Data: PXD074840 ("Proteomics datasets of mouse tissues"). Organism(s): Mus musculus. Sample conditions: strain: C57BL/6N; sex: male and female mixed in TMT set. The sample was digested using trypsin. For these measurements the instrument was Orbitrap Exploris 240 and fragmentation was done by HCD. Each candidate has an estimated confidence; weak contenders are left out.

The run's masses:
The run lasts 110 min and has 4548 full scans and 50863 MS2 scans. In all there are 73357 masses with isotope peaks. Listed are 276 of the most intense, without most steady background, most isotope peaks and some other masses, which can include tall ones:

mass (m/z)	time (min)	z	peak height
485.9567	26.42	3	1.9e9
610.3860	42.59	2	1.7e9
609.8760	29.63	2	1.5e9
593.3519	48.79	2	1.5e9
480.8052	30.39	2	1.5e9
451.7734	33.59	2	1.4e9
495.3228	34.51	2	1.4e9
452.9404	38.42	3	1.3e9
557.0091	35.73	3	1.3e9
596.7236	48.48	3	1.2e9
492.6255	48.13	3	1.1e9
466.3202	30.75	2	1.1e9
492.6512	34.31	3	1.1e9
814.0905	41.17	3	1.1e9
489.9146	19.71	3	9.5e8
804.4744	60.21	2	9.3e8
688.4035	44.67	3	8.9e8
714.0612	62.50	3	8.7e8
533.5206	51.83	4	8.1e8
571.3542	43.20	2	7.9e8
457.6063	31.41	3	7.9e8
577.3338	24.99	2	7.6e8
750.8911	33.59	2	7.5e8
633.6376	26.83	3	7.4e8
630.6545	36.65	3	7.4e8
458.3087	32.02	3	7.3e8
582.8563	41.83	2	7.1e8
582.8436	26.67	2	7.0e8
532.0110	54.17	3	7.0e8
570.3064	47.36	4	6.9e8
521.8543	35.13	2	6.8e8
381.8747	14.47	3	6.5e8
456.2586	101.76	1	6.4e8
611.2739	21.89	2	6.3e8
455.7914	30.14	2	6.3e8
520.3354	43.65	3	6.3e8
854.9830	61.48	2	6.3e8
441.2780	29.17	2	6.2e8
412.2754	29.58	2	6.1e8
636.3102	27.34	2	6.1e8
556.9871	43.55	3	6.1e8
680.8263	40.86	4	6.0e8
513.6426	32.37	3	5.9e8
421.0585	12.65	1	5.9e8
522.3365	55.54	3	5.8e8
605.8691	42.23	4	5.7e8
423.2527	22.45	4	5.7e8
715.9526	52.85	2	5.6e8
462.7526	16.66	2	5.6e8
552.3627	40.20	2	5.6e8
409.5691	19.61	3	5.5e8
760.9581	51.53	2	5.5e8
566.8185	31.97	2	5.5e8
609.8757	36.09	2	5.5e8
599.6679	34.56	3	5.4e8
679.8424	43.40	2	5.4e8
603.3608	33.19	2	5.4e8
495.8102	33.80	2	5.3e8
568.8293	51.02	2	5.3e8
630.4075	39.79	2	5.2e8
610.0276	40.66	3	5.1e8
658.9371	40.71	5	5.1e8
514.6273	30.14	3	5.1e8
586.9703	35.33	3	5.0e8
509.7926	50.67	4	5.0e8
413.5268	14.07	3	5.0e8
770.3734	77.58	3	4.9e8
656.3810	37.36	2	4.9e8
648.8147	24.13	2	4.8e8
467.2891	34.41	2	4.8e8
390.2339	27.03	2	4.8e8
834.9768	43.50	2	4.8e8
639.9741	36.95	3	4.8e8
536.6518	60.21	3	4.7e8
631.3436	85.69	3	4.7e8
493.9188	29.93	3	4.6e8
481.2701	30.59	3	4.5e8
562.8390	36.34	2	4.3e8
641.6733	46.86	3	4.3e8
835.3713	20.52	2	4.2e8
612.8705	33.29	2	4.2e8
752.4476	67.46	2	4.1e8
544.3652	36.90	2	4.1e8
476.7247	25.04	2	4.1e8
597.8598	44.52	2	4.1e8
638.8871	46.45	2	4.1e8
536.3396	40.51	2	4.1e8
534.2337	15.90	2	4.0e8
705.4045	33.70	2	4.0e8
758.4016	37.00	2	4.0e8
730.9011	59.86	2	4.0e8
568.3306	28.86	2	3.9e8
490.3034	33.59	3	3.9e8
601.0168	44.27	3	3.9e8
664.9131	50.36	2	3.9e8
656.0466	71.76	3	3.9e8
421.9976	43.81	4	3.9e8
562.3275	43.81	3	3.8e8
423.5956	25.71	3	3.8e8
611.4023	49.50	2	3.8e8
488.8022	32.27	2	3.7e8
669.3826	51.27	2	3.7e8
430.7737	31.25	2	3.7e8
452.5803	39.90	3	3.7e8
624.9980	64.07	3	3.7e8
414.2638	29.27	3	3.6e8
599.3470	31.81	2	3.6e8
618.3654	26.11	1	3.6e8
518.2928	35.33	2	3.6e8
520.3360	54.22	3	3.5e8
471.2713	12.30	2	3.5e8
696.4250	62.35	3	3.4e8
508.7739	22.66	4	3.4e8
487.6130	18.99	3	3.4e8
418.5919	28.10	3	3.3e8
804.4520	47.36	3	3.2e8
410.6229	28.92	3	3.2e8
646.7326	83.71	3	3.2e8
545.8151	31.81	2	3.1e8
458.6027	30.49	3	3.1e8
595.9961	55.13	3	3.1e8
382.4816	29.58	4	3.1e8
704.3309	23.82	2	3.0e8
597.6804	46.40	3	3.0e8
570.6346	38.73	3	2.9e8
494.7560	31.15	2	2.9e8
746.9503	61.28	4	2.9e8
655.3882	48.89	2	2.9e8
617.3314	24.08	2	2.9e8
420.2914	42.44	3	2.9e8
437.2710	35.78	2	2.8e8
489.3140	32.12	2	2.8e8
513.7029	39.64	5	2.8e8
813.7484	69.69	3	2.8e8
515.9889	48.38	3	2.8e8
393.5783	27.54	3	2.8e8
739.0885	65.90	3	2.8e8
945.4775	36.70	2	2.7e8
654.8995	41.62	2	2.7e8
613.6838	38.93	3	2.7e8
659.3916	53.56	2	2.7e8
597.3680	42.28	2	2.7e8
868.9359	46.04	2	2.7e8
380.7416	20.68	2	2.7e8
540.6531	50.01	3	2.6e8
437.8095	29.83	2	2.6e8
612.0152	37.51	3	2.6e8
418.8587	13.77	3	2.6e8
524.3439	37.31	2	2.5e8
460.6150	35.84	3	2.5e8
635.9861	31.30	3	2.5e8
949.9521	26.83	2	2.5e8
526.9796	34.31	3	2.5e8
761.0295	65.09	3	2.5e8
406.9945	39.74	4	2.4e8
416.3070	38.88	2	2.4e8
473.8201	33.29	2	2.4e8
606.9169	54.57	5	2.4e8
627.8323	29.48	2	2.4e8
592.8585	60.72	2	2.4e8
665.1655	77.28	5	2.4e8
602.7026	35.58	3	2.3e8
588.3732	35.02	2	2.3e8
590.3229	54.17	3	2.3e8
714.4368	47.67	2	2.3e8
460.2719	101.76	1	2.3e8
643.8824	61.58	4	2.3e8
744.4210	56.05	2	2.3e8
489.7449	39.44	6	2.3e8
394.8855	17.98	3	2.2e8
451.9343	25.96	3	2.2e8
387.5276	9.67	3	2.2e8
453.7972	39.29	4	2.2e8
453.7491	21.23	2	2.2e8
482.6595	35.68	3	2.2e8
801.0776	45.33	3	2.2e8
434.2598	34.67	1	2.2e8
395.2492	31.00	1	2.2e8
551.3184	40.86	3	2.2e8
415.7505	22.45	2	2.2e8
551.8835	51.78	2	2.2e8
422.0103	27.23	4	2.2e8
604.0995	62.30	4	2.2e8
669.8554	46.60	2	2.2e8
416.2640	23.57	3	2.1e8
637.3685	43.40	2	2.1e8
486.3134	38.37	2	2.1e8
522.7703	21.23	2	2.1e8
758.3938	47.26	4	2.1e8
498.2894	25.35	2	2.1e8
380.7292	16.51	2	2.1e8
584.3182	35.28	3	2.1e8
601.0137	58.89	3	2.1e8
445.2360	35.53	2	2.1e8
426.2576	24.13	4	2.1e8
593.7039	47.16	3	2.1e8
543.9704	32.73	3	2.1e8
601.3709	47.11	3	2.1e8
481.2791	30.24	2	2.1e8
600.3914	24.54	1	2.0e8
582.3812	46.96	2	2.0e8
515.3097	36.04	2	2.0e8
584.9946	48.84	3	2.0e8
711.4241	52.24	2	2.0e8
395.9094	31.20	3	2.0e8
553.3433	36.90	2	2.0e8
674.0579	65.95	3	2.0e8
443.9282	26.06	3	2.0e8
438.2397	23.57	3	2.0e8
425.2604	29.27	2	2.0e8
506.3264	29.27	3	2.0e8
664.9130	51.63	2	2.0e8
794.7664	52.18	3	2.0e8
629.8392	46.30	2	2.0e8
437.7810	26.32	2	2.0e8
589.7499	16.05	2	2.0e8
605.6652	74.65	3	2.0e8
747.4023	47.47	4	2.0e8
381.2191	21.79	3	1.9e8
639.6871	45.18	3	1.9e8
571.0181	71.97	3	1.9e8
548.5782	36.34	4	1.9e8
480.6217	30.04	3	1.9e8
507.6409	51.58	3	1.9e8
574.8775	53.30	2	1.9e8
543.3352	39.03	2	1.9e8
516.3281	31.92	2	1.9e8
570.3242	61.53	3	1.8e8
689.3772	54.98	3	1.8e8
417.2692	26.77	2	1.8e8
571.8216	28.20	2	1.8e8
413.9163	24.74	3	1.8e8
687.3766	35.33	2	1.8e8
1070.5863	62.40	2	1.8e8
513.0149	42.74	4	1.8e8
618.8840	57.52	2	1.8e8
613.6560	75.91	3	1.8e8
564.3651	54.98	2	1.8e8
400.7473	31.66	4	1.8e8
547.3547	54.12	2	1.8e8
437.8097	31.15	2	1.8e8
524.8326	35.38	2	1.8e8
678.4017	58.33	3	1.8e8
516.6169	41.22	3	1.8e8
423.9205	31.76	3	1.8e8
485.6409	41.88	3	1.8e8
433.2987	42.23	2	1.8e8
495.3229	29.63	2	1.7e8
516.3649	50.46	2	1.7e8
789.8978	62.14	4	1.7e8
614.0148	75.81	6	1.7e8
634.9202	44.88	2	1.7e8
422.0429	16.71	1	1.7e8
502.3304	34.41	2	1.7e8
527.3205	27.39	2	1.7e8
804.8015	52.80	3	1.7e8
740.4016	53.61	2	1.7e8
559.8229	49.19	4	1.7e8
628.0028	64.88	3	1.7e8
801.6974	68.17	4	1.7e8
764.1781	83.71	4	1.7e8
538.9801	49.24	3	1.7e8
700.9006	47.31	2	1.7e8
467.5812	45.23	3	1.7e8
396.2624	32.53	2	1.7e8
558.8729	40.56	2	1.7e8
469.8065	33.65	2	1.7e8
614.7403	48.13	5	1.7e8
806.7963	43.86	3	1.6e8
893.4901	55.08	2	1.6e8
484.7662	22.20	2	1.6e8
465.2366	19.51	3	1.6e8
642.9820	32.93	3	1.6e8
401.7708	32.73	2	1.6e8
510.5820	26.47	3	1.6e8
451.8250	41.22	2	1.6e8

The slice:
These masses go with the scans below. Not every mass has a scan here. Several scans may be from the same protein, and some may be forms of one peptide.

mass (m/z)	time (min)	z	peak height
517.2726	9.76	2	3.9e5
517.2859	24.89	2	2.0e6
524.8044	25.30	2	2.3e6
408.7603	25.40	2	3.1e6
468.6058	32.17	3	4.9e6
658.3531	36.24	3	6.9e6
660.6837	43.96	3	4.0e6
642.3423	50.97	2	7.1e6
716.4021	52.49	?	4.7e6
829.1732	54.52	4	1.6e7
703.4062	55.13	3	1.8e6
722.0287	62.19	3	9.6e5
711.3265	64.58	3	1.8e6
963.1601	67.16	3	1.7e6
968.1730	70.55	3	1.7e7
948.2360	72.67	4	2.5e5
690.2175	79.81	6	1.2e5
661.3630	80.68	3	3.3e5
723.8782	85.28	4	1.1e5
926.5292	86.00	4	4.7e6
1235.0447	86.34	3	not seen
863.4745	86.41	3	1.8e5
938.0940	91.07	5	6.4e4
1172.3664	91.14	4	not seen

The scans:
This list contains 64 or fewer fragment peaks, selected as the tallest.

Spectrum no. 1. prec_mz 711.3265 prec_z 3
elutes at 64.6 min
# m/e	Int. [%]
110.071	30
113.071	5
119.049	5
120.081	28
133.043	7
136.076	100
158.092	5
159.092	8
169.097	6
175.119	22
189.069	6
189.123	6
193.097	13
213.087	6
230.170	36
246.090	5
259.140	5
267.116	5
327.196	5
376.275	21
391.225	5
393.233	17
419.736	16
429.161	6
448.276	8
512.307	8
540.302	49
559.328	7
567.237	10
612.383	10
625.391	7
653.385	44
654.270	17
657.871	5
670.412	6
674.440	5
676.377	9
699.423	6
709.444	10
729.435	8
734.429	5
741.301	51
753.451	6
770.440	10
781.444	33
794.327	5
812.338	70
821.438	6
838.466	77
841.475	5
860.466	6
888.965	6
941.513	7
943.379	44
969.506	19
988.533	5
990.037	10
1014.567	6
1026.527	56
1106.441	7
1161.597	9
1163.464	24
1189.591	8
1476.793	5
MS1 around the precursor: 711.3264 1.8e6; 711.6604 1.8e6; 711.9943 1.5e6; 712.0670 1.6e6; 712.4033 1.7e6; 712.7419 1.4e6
Ion assignments: 175.119 (y1 +R) | 567.237 (y4 +C(+57.02)MT) | 654.270 (y5 +S) | 741.301 (y6 +S) | 812.338 (y7 +A) | 943.379 (y8 +M) | 1106.441 (y9 +Y) | 1163.464 (y10 +G) | 393.233 (b1 +(+229.16)-Y) | 540.302 (b2 +F) | 653.385 (b3 +L) | 781.444 (b4 +Q) | 838.466 (b5 +G) | 969.506 (b6 +M) | 1026.527 (b7 +G) | 1189.591 (b8 +Y) | 158.092 (y1-NH3) | 259.140 (y2-NH3) | 794.327 (y7-H2O) | 821.438 (b5-NH3) | 512.307 (a2) | 625.391 (a3) | 753.451 (a4) | 941.513 (a6) | 1161.597 (a8) | 189.069 (internal GM) | 246.090 (internal GMG) | 120.081 (immonium F) | 133.043 (immonium C(cam)) | 136.076 (immonium Y) | 230.170 (tag ion)
Best candidate: (+229.16)-YFLQGMGYMASSC(+57.02)MTR
P(correct): 99%

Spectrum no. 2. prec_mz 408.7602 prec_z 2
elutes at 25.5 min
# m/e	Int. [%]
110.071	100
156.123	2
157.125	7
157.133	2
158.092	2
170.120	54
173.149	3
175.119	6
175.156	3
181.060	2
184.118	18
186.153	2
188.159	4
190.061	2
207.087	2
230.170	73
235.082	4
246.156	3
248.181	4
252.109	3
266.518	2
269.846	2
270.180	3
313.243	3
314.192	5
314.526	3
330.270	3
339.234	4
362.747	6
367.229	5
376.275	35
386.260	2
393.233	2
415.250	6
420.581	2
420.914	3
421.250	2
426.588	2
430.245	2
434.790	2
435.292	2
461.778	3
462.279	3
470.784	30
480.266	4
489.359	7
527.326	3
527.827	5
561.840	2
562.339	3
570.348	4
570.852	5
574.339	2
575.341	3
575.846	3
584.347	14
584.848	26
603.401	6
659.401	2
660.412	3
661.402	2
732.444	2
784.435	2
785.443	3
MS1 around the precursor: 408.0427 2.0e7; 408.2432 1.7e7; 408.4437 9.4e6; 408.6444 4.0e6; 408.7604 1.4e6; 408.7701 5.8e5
Ion assignments: no ion series assigned
Best candidate: no confident match

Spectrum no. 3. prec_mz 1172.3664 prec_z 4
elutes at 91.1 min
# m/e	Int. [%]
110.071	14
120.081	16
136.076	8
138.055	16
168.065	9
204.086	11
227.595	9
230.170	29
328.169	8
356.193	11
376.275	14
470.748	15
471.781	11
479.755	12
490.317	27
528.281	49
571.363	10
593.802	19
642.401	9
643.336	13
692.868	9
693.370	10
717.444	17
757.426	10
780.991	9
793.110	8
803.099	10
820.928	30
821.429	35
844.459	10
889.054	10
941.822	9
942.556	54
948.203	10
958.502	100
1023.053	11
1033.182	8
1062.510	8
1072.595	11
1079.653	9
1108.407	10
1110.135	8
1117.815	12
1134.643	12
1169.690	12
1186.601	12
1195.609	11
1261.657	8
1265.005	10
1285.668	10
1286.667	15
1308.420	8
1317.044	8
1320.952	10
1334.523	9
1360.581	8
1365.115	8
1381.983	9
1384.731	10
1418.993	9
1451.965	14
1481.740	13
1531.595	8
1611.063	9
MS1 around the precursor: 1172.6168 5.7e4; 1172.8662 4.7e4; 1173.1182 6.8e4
Ion assignments: 376.275 (y1 +K(+229.16)) | 490.317 (y2 +N) | 717.444 (y4 +NI) | 942.556 (y6 +PQ) | 471.781 (y6^2) | 1169.690 (y8 +LN) | 571.363 (b3 +(+229.16)-DLI) | 642.401 (b4 +A) | 757.426 (b5 +D) | 844.459 (b6 +S) | 958.502 (b7 +N) | 1186.601 (b9 +PM) | 1285.668 (b10 +V) | 1384.731 (b11 +V) | 328.169 (internal PMV) | 356.193 (internal QNI) | 110.071 (immonium H) | 230.170 (tag ion) | 1286.667 (b10 iso1)
Best candidate: (+229.16)-DLIADSNPMVVANAVAALSEISESHPNSNLLDLNPQNINK(+229.16)
P(correct): 90%

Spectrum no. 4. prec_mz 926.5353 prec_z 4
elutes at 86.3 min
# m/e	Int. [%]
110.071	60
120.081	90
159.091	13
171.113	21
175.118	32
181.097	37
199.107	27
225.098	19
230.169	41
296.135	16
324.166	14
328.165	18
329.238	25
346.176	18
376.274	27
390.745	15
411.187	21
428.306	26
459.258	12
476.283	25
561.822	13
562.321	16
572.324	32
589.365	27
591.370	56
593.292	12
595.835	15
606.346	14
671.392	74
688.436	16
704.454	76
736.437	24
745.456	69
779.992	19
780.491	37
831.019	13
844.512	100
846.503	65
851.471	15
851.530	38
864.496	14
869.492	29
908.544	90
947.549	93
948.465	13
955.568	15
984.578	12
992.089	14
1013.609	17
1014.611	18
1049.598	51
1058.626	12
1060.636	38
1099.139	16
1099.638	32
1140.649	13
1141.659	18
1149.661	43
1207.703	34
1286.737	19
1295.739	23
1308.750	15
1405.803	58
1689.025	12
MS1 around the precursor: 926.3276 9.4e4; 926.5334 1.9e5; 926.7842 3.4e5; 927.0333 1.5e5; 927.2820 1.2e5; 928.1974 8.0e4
Ion assignments: 175.118 (y1 +R) | 476.283 (y4 +STL) | 589.365 (y5 +L) | 688.436 (y6 +V) | 745.456 (y7 +G) | 846.503 (y8 +T) | 947.549 (y9 +T) | 1060.636 (y10 +L) | 1207.703 (y11 +F) | 1308.750 (y12 +T) | 1405.803 (y13 +P) | 329.238 (b1 +(+229.16)-V) | 428.306 (b2 +V) | 591.370 (b3 +Y) | 704.454 (b4 +I) | 851.530 (b5 +F) | 908.544 (b6 +G) | 779.992 (b10^2) | 844.512 (b11^2 +E) | 992.089 (b14^2 +PPT) | 1049.598 (b15^2 +D) | 1099.139 (b16^2 +V) | 1149.661 (b17^2 +T) | 459.258 (y4-NH3) | 1140.649 (b17-H2O^2) | 171.113 (internal PT-CO) | 181.097 (internal PT-H2O) | 199.107 (internal PT) | 328.165 (internal PTF-H2O) | 346.176 (internal PTF) | 411.187 (internal PPTD) | 120.081 (immonium F) | 230.169 (tag ion) | 1099.638 (b16^2 iso1)
Best candidate: (+229.16)-VVYIFGPPVK(+229.16)EPPTDVTPTFLTTGVLSTLR
P(correct): 99%
Another precursor seems to contribute: (+229.16)-QVDVPTLTGAFGILASHVPTLQVLRPGLVVVHTEDGTTTK(+229.16) [z=5] - 376.274 (y1) | 572.324 (b3) | 671.392 (b4) | 736.437 (y5) | 851.471 (y6) | 869.492 (b6)

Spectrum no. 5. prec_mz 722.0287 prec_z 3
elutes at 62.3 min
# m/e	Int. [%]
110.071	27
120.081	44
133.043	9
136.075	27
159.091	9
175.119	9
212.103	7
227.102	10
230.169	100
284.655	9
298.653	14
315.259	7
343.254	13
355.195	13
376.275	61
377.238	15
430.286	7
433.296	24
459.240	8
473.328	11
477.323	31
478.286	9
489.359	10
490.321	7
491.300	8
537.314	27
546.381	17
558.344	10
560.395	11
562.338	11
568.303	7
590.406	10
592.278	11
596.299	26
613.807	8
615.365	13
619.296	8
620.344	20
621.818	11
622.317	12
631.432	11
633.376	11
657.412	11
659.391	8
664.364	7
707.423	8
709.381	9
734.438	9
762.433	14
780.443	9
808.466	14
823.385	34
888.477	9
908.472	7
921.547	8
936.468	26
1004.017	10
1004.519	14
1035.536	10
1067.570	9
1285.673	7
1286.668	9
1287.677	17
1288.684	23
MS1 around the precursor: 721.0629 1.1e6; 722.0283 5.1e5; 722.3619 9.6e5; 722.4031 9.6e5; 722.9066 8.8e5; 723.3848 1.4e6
Ion assignments: 376.275 (y1 +K(+229.16)) | 491.300 (y2 +D) | 620.344 (y3 +E) | 619.296 (b3 +(+229.16)-EME) | 823.385 (b5 +FG) | 936.468 (b6 +I) | 1035.536 (b7 +V) | 908.472 (a6) | 120.081 (immonium F) | 133.043 (immonium C(cam)) | 136.075 (immonium Y) | 230.169 (tag ion)
Best candidate: (+229.16)-EMEFGIVYSC(+57.02)VEDK(+229.16)
P(correct): 99%

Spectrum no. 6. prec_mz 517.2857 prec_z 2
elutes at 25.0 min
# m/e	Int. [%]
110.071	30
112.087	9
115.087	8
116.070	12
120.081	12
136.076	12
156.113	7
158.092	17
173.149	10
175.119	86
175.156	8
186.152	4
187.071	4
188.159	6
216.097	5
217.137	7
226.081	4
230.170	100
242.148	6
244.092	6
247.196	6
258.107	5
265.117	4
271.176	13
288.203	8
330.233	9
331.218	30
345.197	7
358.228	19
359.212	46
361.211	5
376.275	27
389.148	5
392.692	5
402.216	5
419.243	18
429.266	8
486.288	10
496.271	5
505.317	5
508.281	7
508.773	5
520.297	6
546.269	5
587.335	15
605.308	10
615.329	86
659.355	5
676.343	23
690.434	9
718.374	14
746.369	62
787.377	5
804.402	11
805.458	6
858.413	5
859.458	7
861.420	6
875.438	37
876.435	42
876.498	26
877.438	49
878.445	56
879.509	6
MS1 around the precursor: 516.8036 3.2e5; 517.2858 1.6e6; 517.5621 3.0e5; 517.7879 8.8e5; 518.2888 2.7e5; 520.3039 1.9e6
Ion assignments: 175.119 (y1 +R) | 288.203 (y2 +I) | 419.243 (y3 +M) | 605.308 (y5 +GE) | 676.343 (y6 +A) | 358.228 (b1 +(+229.16)-Q) | 429.266 (b2 +A) | 486.288 (b3 +G) | 615.329 (b4 +E) | 746.369 (b5 +M) | 859.458 (b6 +I) | 158.092 (y1-NH3) | 271.176 (y2-NH3) | 402.216 (y3-NH3) | 330.233 (a1) | 587.335 (a4) | 718.374 (a5) | 508.281 (p-H2O^2) | 508.773 (p-NH3^2) | 258.107 (internal AGE) | 389.148 (internal AGEM) | 112.087 (immonium R-NH3) | 230.170 (tag ion)
Best candidate: (+229.16)-QAGEMIR
P(correct): 99%

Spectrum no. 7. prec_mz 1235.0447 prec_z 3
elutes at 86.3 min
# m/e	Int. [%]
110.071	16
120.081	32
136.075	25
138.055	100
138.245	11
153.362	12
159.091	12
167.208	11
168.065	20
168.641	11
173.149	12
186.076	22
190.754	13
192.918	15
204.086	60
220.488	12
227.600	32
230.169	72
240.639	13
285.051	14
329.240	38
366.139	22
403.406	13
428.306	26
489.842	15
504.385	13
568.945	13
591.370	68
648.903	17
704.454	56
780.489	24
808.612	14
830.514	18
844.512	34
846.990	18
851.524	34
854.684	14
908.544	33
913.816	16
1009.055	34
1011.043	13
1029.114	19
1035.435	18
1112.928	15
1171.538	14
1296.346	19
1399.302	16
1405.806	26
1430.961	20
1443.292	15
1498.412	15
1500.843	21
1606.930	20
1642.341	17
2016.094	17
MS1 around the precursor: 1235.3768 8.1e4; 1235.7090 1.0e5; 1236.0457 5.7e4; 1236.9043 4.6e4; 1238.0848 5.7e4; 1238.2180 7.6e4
The same neutral mass as scan 4, in a different charge state and at about the same time. Shared peaks include that scan's b1, b2, b3, b4, b5, b6, b11^2 and y13.
Ion assignments: 1405.806 (y13) | 2016.094 (y19) | 329.240 (b1 +(+229.16)-V) | 428.306 (b2 +V) | 591.370 (b3 +Y) | 704.454 (b4 +I) | 851.524 (b5 +F) | 908.544 (b6 +G) | 844.512 (b11^2) | 120.081 (immonium F) | 136.075 (immonium Y) | 230.169 (tag ion)
Best candidate: (+229.16)-VVYIFGPPVK(+229.16)EPPTDVTPTFLTTGVLSTLR
P(correct): 90%

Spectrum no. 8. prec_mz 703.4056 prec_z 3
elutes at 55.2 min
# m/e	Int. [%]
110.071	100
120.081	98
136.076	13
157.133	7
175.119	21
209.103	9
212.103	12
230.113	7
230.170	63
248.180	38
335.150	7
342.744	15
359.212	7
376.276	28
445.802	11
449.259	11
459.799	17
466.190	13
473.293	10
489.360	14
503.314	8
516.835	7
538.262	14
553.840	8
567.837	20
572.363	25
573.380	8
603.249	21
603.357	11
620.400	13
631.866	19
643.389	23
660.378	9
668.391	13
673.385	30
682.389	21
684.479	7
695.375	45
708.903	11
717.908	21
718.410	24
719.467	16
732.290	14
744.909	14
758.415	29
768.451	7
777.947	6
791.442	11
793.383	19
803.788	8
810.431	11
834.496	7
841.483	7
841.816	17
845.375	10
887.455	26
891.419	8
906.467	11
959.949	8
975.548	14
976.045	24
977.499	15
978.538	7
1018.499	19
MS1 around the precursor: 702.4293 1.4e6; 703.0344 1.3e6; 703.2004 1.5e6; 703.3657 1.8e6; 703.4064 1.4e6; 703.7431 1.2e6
Ion assignments: 376.276 (y1 +K(+229.16)) | 489.360 (y2 +I) | 620.400 (y3 +M) | 719.467 (y4 +V) | 834.496 (y5 +D) | 359.212 (b1 +(+229.16)-E) | 695.375 (b8^2) | 744.909 (b9^2 +V) | 810.431 (b10^2 +M) | 230.170 (tag ion)
Best candidate: (+229.16)-EALK(+229.16)NEMDVMIK(+229.16)
P(correct): 90%

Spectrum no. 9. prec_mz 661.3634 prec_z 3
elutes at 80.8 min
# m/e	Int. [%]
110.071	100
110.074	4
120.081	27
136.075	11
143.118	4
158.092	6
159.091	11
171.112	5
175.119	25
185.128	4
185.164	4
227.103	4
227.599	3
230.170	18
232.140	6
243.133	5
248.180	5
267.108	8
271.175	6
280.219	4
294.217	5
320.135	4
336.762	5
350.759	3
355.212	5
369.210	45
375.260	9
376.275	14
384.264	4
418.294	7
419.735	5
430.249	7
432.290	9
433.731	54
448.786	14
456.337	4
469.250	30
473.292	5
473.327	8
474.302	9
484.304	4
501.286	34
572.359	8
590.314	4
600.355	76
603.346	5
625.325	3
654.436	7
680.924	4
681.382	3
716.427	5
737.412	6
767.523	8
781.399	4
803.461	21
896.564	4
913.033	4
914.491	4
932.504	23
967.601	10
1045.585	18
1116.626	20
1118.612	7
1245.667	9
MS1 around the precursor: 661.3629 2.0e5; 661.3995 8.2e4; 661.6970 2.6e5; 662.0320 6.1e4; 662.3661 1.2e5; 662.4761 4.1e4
Ion assignments: 175.119 (y1 +R) | 474.302 (y4 +SVL) | 603.346 (y5 +E) | 716.427 (y6 +L) | 803.461 (y7 +S) | 932.504 (y8 +E) | 1045.585 (y9 +L) | 1116.626 (y10 +A) | 1245.667 (y11 +E) | 430.249 (b2 +(+229.16)-AE) | 501.286 (b3 +A) | 600.355 (b4 +V) | 737.412 (b5 +H) | 369.210 (b5^2) | 433.731 (b6^2 +E) | 469.250 (b7^2 +A) | 590.314 (b9^2 +LE) | 158.092 (y1-NH3) | 271.175 (y2-NH3) | 914.491 (y8-H2O) | 473.292 (a3) | 572.359 (a4) | 143.118 (internal AV-CO) | 171.112 (internal AV) | 185.128 (internal AL) | 243.133 (internal LE) | 267.108 (internal HE) | 110.071 (immonium H) | 230.170 (tag ion)
Best candidate: (+229.16)-AEAVHEALESLESVLR
P(correct): 99%

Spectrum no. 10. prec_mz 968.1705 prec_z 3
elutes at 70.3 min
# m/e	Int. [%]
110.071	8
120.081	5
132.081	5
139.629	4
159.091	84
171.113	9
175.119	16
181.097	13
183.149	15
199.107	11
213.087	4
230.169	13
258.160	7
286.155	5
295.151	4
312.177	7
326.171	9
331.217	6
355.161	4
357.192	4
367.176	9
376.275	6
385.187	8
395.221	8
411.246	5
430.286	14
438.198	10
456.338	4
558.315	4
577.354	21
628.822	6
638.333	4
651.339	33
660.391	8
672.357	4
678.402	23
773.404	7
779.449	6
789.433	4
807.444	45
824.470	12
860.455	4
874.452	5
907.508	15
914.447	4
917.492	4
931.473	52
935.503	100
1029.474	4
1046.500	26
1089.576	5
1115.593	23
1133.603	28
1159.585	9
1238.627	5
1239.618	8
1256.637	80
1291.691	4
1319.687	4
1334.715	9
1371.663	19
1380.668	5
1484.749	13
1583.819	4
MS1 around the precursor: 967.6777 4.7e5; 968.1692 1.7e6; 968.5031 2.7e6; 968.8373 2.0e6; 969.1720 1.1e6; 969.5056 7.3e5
Ion assignments: 175.119 (y1 +R) | 312.177 (y2 +H) | 411.246 (y3 +V) | 558.315 (y4 +F) | 672.357 (y5 +N) | 773.404 (y6 +T) | 874.452 (y7 +T) | 931.473 (y8 +G) | 1046.500 (y9 +D) | 1159.585 (y10 +I) | 1256.637 (y11 +P) | 628.822 (y11^2) | 1371.663 (y12 +D) | 1484.749 (y13 +I) | 1583.819 (y14 +V) | 331.217 (b1 +(+229.16)-T) | 430.286 (b2 +V) | 577.354 (b3 +F) | 678.402 (b4 +T) | 807.444 (b5 +E) | 935.503 (b6 +Q) | 1133.603 (b8 +PT) | 1319.687 (b9 +W) | 295.151 (y2-NH3) | 914.447 (y8-NH3) | 1029.474 (y9-NH3) | 1238.627 (y11-H2O) | 1239.618 (y11-NH3) | 660.391 (b4-H2O) | 789.433 (b5-H2O) | 917.492 (b6-H2O) | 1115.593 (b8-H2O) | 779.449 (a5) | 907.508 (a6) | 1291.691 (a9) | 171.113 (internal PT-CO) | 181.097 (internal PT-H2O) | 199.107 (internal PT) | 213.087 (internal DP) | 258.160 (internal WV-CO) | 286.155 (internal WV) | 326.171 (internal IDP) | 355.161 (internal EQP) | 367.176 (internal PTW-H2O) | 385.187 (internal PTW) | 110.071 (immonium H) | 120.081 (immonium F) | 159.091 (immonium W) | 230.169 (tag ion)
Best candidate: (+229.16)-TVFTEQPTWVIDPIDGTTNFVHR
P(correct): 99%

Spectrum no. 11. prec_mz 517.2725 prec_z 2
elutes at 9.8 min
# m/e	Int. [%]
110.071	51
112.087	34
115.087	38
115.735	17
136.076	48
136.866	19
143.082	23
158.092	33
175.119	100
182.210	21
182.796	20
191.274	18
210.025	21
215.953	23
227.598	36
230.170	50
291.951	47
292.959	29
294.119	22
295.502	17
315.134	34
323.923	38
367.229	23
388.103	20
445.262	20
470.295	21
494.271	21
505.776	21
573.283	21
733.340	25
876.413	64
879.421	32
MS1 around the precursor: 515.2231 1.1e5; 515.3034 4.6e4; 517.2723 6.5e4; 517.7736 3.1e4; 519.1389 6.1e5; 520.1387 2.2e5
Ion assignments: no ion series assigned
Best candidate: not identified

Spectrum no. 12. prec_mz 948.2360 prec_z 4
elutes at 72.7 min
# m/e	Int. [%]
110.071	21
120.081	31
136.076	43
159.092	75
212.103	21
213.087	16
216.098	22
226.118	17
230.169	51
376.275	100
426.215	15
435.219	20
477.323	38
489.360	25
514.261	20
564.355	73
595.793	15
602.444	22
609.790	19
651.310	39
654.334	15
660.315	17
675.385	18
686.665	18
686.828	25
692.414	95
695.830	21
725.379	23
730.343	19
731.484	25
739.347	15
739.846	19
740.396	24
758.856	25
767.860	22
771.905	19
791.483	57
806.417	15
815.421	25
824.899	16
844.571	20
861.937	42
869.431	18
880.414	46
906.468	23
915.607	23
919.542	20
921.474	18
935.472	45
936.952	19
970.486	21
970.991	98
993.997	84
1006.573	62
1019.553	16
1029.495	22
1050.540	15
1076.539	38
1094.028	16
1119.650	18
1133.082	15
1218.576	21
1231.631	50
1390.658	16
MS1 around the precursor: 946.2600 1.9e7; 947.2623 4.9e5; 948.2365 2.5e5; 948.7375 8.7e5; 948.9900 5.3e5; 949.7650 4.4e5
Ion assignments: 376.275 (y1 +K(+229.16)) | 477.323 (y2 +T) | 564.355 (y3 +S) | 692.414 (y4 +Q) | 791.483 (y5 +V) | 919.542 (y6 +Q) | 1006.573 (y7 +S) | 1119.650 (y8 +L) | 654.334 (b4) | 725.379 (b5 +A) | 869.431 (b7 +GS) | 435.219 (b7^2) | 1218.576 (b9 +WY) | 609.790 (b9^2) | 660.315 (b10^2 +T) | 1390.658 (b11 +A) | 695.830 (b11^2) | 739.347 (b12^2 +S) | 767.860 (b13^2 +G) | 880.414 (b15^2 +PQ) | 936.952 (b16^2 +L) | 1029.495 (b18^2 +NA) | 675.385 (y4-NH3) | 426.215 (b7-H2O^2) | 651.310 (b10-H2O^2) | 686.828 (b11-H2O^2) | 730.343 (b12-H2O^2) | 758.856 (b13-H2O^2) | 216.098 (internal SQ) | 226.118 (internal PQ) | 110.071 (immonium H) | 136.076 (immonium Y) | 159.092 (immonium W) | 230.169 (tag ion) | 739.846 (b12^2 iso1)
Best candidate: (+229.16)-EASHAGSWYTASGPQLNAQLEGWLSQVQSTK(+229.16)
P(correct): 99%

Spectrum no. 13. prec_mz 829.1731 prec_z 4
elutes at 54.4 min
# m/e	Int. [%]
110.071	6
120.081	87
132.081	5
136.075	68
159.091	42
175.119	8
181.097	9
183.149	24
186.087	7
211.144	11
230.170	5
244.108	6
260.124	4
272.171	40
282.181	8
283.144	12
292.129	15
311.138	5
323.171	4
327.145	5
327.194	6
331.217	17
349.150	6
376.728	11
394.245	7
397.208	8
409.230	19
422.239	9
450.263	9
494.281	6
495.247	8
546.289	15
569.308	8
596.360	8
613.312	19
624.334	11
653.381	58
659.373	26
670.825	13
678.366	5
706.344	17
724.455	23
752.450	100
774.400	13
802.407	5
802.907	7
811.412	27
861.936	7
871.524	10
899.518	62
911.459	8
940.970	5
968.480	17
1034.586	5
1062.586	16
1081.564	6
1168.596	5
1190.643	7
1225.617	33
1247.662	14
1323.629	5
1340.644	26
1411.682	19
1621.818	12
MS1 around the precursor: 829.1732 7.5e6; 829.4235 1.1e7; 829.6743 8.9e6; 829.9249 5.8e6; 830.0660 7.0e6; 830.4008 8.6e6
Ion assignments: no ion series assigned
Best candidate: no reliable match

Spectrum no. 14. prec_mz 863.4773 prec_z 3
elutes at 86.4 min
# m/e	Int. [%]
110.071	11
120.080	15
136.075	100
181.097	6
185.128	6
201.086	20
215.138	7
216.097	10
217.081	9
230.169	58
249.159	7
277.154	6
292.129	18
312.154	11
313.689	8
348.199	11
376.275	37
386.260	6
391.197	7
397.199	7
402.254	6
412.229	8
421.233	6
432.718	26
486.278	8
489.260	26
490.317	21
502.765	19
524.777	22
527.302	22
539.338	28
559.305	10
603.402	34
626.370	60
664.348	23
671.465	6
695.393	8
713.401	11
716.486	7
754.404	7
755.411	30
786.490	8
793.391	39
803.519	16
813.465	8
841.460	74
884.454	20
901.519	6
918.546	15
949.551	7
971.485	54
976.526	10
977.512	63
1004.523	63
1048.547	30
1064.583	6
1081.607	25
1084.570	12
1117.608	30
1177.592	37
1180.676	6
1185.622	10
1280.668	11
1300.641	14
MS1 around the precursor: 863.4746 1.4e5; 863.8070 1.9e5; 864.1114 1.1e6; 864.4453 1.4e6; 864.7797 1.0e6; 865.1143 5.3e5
Ion assignments: 490.317 (y2 +K(+229.16)N) | 603.402 (y3 +L) | 716.486 (y4 +I) | 803.519 (y5 +S) | 918.546 (y6 +D) | 1081.607 (y7 +Y) | 1180.676 (y8 +V) | 527.302 (b3 +(+229.16)-APE) | 626.370 (b4 +V) | 713.401 (b5 +S) | 841.460 (b6 +Q) | 1004.523 (b7 +Y) | 1117.608 (b8 +I) | 1280.668 (b9 +Y) | 786.490 (y5-NH3) | 901.519 (y6-NH3) | 1064.583 (y7-NH3) | 695.393 (b5-H2O) | 813.465 (a6) | 976.526 (a7) | 391.197 (internal YQV) | 671.465 (internal SILK(+229.16)) | 136.075 (immonium Y) | 230.169 (tag ion)
Best candidate: (+229.16)-APEVSQYIYQVYDSILK(+229.16)N
P(correct): 90%
Another precursor seems to contribute: (+229.16)-TAFDEAIAELDTLSEESYK(+229.16) [z=3] - 376.275 (y1) | 402.254 (b2) | 539.338 (y2) | 664.348 (b4) | 755.411 (y4) | 793.391 (b5) | 884.454 (y5) | 971.485 (y6) | 977.512 (b7) | 1048.547 (b8) | 1084.570 (y7) | 1177.592 (b9) | 1185.622 (y8) | 1300.641 (y9)

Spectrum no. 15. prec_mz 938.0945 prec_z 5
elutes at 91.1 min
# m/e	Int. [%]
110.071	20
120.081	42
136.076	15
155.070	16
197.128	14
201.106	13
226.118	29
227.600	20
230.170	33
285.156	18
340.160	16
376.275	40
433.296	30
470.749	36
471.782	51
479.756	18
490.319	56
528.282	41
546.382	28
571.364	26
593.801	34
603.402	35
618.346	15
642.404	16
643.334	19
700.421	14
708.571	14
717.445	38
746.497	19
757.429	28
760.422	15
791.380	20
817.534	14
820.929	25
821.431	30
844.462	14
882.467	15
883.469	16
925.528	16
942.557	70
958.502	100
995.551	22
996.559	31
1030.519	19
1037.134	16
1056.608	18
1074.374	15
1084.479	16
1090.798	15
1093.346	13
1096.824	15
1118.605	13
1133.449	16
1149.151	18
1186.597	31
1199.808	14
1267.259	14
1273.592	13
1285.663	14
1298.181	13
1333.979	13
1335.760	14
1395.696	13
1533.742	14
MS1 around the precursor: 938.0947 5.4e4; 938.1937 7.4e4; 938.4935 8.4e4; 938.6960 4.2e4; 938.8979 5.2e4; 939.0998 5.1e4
Same neutral mass as scan 3, in a different charge state and at about the same time. Recurring here: that scan's b7, b9, b10, y1, y2, y4, y6 and y6^2.
Ion assignments: 376.275 (y1 +K(+229.16)) | 490.319 (y2 +N) | 603.402 (y3 +I) | 717.445 (y4 +N) | 942.557 (y6 +PQ) | 471.782 (y6^2) | 1056.608 (y7 +N) | 571.364 (b3 +(+229.16)-DLI) | 642.404 (b4 +A) | 757.429 (b5 +D) | 844.462 (b6 +S) | 958.502 (b7 +N) | 1186.597 (b9 +PM) | 1285.663 (b10 +V) | 700.421 (y4-NH3) | 925.528 (y6-NH3) | 285.156 (internal VAN) | 340.160 (internal NPQ) | 110.071 (immonium H) | 230.170 (tag ion)
Best candidate: (+229.16)-DLIADSNPMVVANAVAALSEISESHPNSNLLDLNPQNINK(+229.16)
P(correct): 90%
Another precursor seems to contribute: (+229.16)-HLVMGDIPAAVNAFQEAASLLGK(+229.16) [z=3] - 433.296 (y2) | 546.382 (y3) | 746.497 (y5) | 817.534 (y6) | 882.467 (b6) | 995.551 (b7)

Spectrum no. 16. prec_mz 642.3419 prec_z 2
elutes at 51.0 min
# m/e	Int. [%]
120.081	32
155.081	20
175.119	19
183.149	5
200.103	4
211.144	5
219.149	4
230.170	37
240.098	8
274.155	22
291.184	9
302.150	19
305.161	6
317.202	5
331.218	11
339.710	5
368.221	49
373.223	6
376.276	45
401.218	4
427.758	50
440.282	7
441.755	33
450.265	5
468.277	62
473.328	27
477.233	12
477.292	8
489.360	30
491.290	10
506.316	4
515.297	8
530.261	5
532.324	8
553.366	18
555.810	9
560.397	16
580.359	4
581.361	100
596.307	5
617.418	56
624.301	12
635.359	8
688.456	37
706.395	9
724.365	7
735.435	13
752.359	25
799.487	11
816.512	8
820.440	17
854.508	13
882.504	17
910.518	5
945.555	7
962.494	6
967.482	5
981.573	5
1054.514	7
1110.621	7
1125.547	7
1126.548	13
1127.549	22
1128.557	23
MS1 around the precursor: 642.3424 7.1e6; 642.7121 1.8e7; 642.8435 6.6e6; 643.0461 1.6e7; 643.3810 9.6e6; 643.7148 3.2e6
Ion assignments: 175.119 (y1 +R) | 532.324 (y4 +PLF) | 967.482 (y7 +C(+57.02)FQ) | 317.202 (b1 +(+229.16)-S) | 477.233 (b2 +C(+57.02)) | 624.301 (b3 +F) | 752.359 (b4 +Q) | 962.494 (b6 +PL) | 305.161 (y2-NH3) | 515.297 (y4-NH3) | 596.307 (a3) | 724.365 (a4) | 120.081 (immonium F) | 230.170 (tag ion)
Best candidate: (+229.16)-SC(+57.02)FQPLFR
P(correct): 90%
Another precursor seems to contribute: (+229.16)-THLPGFVEQAGALK(+229.16) [z=3] - 376.276 (y1) | 468.277 (b2) | 489.360 (y2) | 560.397 (y3) | 581.361 (b3) | 617.418 (y4) | 688.456 (y5) | 735.435 (b5) | 816.512 (y6) | 882.504 (b6) | 945.555 (y7) | 981.573 (b7) | 1110.621 (b8)

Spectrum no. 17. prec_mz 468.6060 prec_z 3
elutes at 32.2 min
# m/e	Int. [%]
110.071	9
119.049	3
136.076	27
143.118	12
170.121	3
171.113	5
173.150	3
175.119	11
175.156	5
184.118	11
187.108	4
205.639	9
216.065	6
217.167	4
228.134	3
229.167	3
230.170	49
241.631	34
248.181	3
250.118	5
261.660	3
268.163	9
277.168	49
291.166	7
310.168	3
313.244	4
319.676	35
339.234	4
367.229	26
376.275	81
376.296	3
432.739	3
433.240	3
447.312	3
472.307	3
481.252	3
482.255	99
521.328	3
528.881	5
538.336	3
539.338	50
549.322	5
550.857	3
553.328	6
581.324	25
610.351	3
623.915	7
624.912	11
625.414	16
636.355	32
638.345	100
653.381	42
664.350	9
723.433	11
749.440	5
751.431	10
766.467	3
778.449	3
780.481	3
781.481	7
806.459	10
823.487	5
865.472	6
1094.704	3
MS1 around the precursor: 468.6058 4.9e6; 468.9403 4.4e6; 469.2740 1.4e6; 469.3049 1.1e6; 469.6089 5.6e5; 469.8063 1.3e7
Ion assignments: 376.275 (y1 +K(+229.16)) | 539.338 (y2 +Y) | 653.381 (y3 +N) | 766.467 (y4 +L) | 823.487 (y5 +G) | 367.229 (b1 +(+229.16)-H) | 184.118 (b1^2) | 482.255 (b2 +D) | 241.631 (b2^2) | 581.324 (b3 +V) | 291.166 (b3^2) | 638.345 (b4 +G) | 319.676 (b4^2) | 751.431 (b5 +L) | 865.472 (b6 +N) | 433.240 (b6^2) | 521.328 (y2-H2O) | 261.660 (y2-NH3^2) | 636.355 (y3-NH3) | 749.440 (y4-NH3) | 806.459 (y5-NH3) | 339.234 (a1) | 553.328 (a3) | 610.351 (a4) | 723.433 (a5) | 143.118 (internal GL-CO) | 171.113 (internal GL) | 228.134 (internal LN) | 110.071 (immonium H) | 136.076 (immonium Y) | 230.170 (tag ion)
Best candidate: (+229.16)-HDVGLNYK(+229.16)
P(correct): 99%

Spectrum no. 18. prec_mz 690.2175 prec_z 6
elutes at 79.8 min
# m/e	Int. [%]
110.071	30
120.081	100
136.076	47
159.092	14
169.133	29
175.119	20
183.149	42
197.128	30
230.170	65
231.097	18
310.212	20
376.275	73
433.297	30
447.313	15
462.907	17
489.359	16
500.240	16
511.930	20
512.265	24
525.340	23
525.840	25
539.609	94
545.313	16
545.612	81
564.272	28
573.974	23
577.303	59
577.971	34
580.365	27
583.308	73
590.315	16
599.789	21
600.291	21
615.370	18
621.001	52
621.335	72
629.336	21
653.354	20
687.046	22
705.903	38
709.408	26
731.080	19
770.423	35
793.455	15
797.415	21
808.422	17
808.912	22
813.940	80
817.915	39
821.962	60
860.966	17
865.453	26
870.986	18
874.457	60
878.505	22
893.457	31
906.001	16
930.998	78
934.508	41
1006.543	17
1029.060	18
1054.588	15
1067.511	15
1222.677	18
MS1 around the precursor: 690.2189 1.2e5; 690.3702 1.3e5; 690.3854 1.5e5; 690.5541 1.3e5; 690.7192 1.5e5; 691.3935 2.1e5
Ion assignments: 376.275 (y1 +K(+229.16)) | 433.297 (y2 +G) | 580.365 (y3 +F) | 709.408 (y4 +E) | 705.903 (y8^2) | 770.423 (y9^2 +E) | 813.940 (y10^2 +S) | 906.001 (y12^2 +AL) | 934.508 (y13^2 +G) | 629.336 (b7^2) | 462.907 (b8^3 +E) | 511.930 (b9^3 +F) | 817.915 (b10^2 +T) | 545.612 (b10^3) | 874.457 (b11^2 +I) | 583.308 (b11^3) | 930.998 (b12^2 +I) | 621.001 (b12^3) | 653.354 (b13^3 +P) | 1029.060 (b14^2 +V) | 808.912 (b10-H2O^2) | 865.453 (b11-H2O^2) | 169.133 (internal PV-CO) | 197.128 (internal PV) | 310.212 (internal IPV) | 615.370 (internal K(+229.16)EQ) | 110.071 (immonium H) | 120.081 (immonium F) | 230.170 (tag ion) | 512.265 (b9^3 iso1) | 621.335 (b12^3 iso1)
Best candidate: (+229.16)-AMESHK(+229.16)DEFTIIPVLVGALSESK(+229.16)EQEFGK(+229.16)
P(correct): 99%

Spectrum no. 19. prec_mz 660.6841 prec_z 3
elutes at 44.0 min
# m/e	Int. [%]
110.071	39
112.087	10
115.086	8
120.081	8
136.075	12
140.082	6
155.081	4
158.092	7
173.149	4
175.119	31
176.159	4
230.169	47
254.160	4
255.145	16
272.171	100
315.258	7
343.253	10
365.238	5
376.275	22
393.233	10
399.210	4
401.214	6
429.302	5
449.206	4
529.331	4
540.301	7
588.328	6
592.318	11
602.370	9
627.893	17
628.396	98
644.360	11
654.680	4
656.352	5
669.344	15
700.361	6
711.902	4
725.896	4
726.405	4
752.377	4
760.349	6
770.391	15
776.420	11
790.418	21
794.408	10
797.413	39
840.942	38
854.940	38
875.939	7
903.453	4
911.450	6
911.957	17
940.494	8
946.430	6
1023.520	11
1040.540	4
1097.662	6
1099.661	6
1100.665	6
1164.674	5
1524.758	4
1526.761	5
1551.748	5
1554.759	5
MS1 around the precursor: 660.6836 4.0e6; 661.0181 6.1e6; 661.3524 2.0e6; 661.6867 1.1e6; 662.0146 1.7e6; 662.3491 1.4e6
Ion assignments: 175.119 (y1 +R) | 272.171 (y2 +P) | 401.214 (y3 +E) | 700.361 (y6 +GLE) | 797.413 (y7 +P) | 399.210 (y7^2) | 1040.540 (y9 +SR) | 656.352 (y12^2 +TAV) | 794.408 (y14^2 +FE) | 393.233 (b1 +(+229.16)-Y) | 540.301 (b2 +F) | 669.344 (b3 +E) | 770.391 (b4 +T) | 940.494 (b6 +AV) | 592.318 (b8^2 +SR) | 725.896 (b11^2 +PGL) | 790.418 (b12^2 +E) | 854.940 (b13^2 +E) | 158.092 (y1-NH3) | 254.160 (y2-H2O) | 255.145 (y2-NH3) | 1023.520 (y9-NH3) | 752.377 (b4-H2O) | 365.238 (a1) | 654.680 (p-H2O^3) | 155.081 (internal PG) | 112.087 (immonium R-NH3) | 120.081 (immonium F) | 136.075 (immonium Y) | 230.169 (tag ion)
Best candidate: (+229.16)-YFETAVSRPGLEEPR
P(correct): 99%

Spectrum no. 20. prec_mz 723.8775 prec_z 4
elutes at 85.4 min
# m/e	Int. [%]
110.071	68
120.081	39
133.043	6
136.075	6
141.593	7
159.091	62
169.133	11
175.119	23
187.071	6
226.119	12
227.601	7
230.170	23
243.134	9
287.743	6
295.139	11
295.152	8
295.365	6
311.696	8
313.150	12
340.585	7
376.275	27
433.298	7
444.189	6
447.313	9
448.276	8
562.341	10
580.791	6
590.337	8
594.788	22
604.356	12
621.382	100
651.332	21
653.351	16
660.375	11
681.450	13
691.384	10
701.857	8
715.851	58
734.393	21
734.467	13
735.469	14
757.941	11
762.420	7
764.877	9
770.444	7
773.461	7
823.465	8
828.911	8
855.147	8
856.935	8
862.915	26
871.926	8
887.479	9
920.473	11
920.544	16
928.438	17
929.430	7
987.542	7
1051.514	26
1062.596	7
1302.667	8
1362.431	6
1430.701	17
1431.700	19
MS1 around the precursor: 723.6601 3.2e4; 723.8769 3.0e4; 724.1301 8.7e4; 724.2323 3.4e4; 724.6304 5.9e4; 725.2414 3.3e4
Ion assignments: 175.119 (y1 +R) | 621.382 (y5) | 734.467 (y6 +L) | 920.544 (y7 +W) | 734.393 (b4) | 920.473 (b5 +W) | 1051.514 (b6 +M) | 594.788 (b7^2 +H) | 651.332 (b8^2 +L) | 1430.701 (b9 +E) | 715.851 (b9^2) | 871.926 (b12^2 +PQS) | 295.152 (y2-NH3) | 604.356 (y5-NH3) | 862.915 (b12-H2O^2) | 928.438 (b13-H2O^2) | 226.119 (internal PQ) | 243.134 (internal LE) | 295.139 (internal PQS-H2O) | 313.150 (internal PQS) | 444.189 (internal PQSM) | 110.071 (immonium H) | 120.081 (immonium F) | 159.091 (immonium W) | 230.170 (tag ion) | 1431.700 (b9 iso1)
Best candidate: (+229.16)-EFIDWMHLEPQSMVWLPVLHR
P(correct): 99%

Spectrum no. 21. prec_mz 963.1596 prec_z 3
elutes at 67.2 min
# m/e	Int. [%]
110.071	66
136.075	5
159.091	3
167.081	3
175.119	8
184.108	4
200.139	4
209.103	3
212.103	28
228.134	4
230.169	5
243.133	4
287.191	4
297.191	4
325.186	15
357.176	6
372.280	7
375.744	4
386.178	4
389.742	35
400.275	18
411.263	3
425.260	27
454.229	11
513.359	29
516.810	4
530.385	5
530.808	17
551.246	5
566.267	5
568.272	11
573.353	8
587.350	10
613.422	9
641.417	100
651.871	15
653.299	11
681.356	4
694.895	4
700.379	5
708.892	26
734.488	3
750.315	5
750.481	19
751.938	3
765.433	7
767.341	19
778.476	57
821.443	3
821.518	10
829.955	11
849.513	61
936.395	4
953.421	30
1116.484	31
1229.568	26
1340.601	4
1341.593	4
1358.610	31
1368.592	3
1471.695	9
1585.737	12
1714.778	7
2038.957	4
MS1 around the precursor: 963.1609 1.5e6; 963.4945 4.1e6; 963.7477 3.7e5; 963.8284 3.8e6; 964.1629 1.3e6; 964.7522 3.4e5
Ion assignments: 175.119 (y1 +R) | 566.267 (y4 +YNN) | 653.299 (y5 +S) | 767.341 (y6 +N) | 953.421 (y7 +W) | 1116.484 (y8 +Y) | 1229.568 (y9 +L) | 1358.610 (y10 +E) | 1471.695 (y11 +I) | 1585.737 (y12 +N) | 1714.778 (y13 +E) | 2038.957 (y16 +PNL) | 287.191 (b1 +(+229.16)-G) | 400.275 (b2 +I) | 513.359 (b3 +I) | 641.417 (b4 +Q) | 778.476 (b5 +H) | 389.742 (b5^2) | 849.513 (b6 +A) | 425.260 (b6^2) | 530.808 (b8^2 +PN) | 587.350 (b9^2 +L) | 651.871 (b10^2 +E) | 708.892 (b11^2 +N) | 765.433 (b12^2 +I) | 829.955 (b13^2 +E) | 386.178 (y3-NH3) | 750.315 (y6-NH3) | 936.395 (y7-NH3) | 1340.601 (y10-H2O) | 1341.593 (y10-NH3) | 700.379 (b11-NH3^2) | 821.443 (b13-NH3^2) | 372.280 (a2) | 613.422 (a4) | 750.481 (a5) | 821.518 (a6) | 184.108 (internal PN-CO) | 200.139 (internal NL-CO) | 209.103 (internal HA) | 212.103 (internal PN) | 228.134 (internal NL) | 243.133 (internal LE) | 325.186 (internal PNL) | 357.176 (internal NLE) | 454.229 (internal PNLE) | 568.272 (internal PNLEN) | 681.356 (internal PNLENI) | 110.071 (immonium H) | 136.075 (immonium Y) | 159.091 (immonium W) | 230.169 (tag ion)
Best candidate: (+229.16)-GIIQHAPNLENIELYWNSYNNR
P(correct): 99%

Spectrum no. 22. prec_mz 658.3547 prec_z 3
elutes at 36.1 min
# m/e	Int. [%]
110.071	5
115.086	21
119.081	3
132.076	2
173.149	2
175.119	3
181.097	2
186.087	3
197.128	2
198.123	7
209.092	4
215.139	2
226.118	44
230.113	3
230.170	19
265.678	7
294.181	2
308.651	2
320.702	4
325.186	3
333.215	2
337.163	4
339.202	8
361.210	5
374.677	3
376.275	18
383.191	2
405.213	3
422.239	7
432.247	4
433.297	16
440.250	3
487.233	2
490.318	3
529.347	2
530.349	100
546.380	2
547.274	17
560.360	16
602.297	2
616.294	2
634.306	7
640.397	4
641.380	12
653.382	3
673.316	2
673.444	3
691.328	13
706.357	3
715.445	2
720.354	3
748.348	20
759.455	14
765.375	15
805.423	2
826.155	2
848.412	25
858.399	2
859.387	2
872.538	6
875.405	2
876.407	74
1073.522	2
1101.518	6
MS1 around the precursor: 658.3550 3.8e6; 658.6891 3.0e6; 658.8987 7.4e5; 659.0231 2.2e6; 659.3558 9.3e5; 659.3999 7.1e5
Ion assignments: 376.275 (y1 +K(+229.16)) | 433.297 (y2 +G) | 530.349 (y3 +P) | 265.678 (y3^2) | 759.455 (y5 +TQ) | 872.538 (y6 +L) | 361.210 (b1 +(+229.16)-M) | 432.247 (b2 +A) | 547.274 (b3 +D) | 634.306 (b4 +S) | 691.328 (b5 +G) | 748.348 (b6 +G) | 876.407 (b7 +Q) | 1101.518 (b9 +PQ) | 640.397 (y4-H2O) | 641.380 (y4-NH3) | 616.294 (b4-H2O) | 673.316 (b5-H2O) | 858.399 (b7-H2O) | 859.387 (b7-NH3) | 333.215 (a1) | 720.354 (a6) | 848.412 (a7) | 1073.522 (a9) | 186.087 (internal GQ) | 197.128 (internal LT-H2O) | 198.123 (internal QP-CO) | 215.139 (internal LT) | 226.118 (internal QP) | 230.113 (internal TQ) | 339.202 (internal PQL) | 440.250 (internal PQLT) | 230.170 (tag ion)
Best candidate: (+229.16)-MADSGGQPQLTQPGK(+229.16)
P(correct): 99%

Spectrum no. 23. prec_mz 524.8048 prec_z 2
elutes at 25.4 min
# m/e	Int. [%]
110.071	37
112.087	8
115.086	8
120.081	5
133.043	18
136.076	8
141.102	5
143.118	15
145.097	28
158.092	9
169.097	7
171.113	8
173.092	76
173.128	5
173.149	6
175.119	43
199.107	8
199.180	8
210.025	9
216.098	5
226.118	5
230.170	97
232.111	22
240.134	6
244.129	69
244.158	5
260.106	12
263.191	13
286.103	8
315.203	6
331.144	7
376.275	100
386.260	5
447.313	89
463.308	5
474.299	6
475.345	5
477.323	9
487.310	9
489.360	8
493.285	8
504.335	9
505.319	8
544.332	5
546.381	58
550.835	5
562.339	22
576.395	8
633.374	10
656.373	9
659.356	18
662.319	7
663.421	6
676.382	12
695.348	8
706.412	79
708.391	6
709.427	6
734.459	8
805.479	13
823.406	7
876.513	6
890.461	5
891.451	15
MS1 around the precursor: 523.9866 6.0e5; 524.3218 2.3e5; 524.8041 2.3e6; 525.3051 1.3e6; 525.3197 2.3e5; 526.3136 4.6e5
Ion assignments: 376.275 (y1 +K(+229.16)) | 447.313 (y2 +A) | 546.381 (y3 +V) | 706.412 (y4 +C(+57.02)) | 805.479 (y5 +V) | 876.513 (y6 +A) | 173.092 (b2 +TA) | 244.129 (b3 +A) | 226.118 (b3-H2O) | 145.097 (a2) | 143.118 (internal AV-CO) | 171.113 (internal AV) | 232.111 (internal VC(+57.02)-CO) | 260.106 (internal VC(+57.02)) | 331.144 (internal AVC(+57.02)) | 133.043 (immonium C(cam)) | 230.170 (tag ion)
Best candidate: TAAVC(+57.02)VAK(+229.16)
P(correct): 99%

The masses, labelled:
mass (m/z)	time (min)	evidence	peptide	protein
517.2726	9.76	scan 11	no label	-
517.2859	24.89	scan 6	(+229.16)-QAGEMIR	Impa1
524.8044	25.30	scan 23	TAAVC(+57.02)VAK(+229.16)	Ap2b1 (or a close relative)
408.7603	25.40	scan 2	no label	-
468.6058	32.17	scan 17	(+229.16)-HDVGLNYK(+229.16)	Ndrg2
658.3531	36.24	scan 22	(+229.16)-MADSGGQPQLTQPGK(+229.16)	Ndrg2
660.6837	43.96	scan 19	(+229.16)-YFETAVSRPGLEEPR	H2-D1
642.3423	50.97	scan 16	(+229.16)-SC(+57.02)FQPLFR	Ndrg2
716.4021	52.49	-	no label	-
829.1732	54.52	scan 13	no label	-
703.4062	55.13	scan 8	(+229.16)-EALK(+229.16)NEMDVMIK(+229.16)	Impa1
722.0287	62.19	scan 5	(+229.16)-EMEFGIVYSC(+57.02)VEDK(+229.16)	Impa1
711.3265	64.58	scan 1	(+229.16)-YFLQGMGYMASSC(+57.02)MTR	Ndrg2
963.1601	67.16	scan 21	(+229.16)-GIIQHAPNLENIELYWNSYNNR	Ndrg2
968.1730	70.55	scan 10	(+229.16)-TVFTEQPTWVIDPIDGTTNFVHR	a variant or close relative of Impa1
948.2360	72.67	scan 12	(+229.16)-EASHAGSWYTASGPQLNAQLEGWLSQVQSTK(+229.16)	Memo1
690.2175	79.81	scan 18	(+229.16)-AMESHK(+229.16)DEFTIIPVLVGALSESK(+229.16)EQEFGK(+229.16)	Memo1
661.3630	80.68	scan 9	(+229.16)-AEAVHEALESLESVLR	Utrn
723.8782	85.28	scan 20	(+229.16)-EFIDWMHLEPQSMVWLPVLHR	Utrn
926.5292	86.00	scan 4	(+229.16)-VVYIFGPPVK(+229.16)EPPTDVTPTFLTTGVLSTLR	Gmps
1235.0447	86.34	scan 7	(+229.16)-VVYIFGPPVK(+229.16)EPPTDVTPTFLTTGVLSTLR	Gmps
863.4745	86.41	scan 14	(+229.16)-APEVSQYIYQVYDSILK(+229.16)N	Ap2b1
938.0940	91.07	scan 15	(+229.16)-DLIADSNPMVVANAVAALSEISESHPNSNLLDLNPQNINK(+229.16)	Ap2b1
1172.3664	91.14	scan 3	(+229.16)-DLIADSNPMVVANAVAALSEISESHPNSNLLDLNPQNINK(+229.16)	Ap2b1

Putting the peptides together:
- Scans 1, 16, 17, 21 and 22: 5 peptides of Protein NDRG2 (Ndrg2, Q9QYG0). These scans cover residues 69-84, 219-240, 288-302 and 309-324 of its 371 residues.
- Scans 3, 14, 15 and 23: 3 peptides of AP-2 complex subunit beta (Ap2b1, Q9DBG3). These scans cover residues 140-147, 167-206 and 920-937 of its 937 residues. 1 of the peptides could also come from a close relative.
- Scans 5, 6, 8 and 10: 4 peptides of Inositol monophosphatase 1 (Impa1, O55023) or of its close relatives.
- Scans 9 and 20: 2 peptides of Utrophin (Utrn, E9Q6R7). These scans cover residues 1266-1281 and 3035-3055 of its 3430 residues.
- Scans 12 and 18: 2 peptides of Protein MEMO1 (Memo1, Q91VH6). These scans cover residues 9-39 and 143-171 of its 297 residues.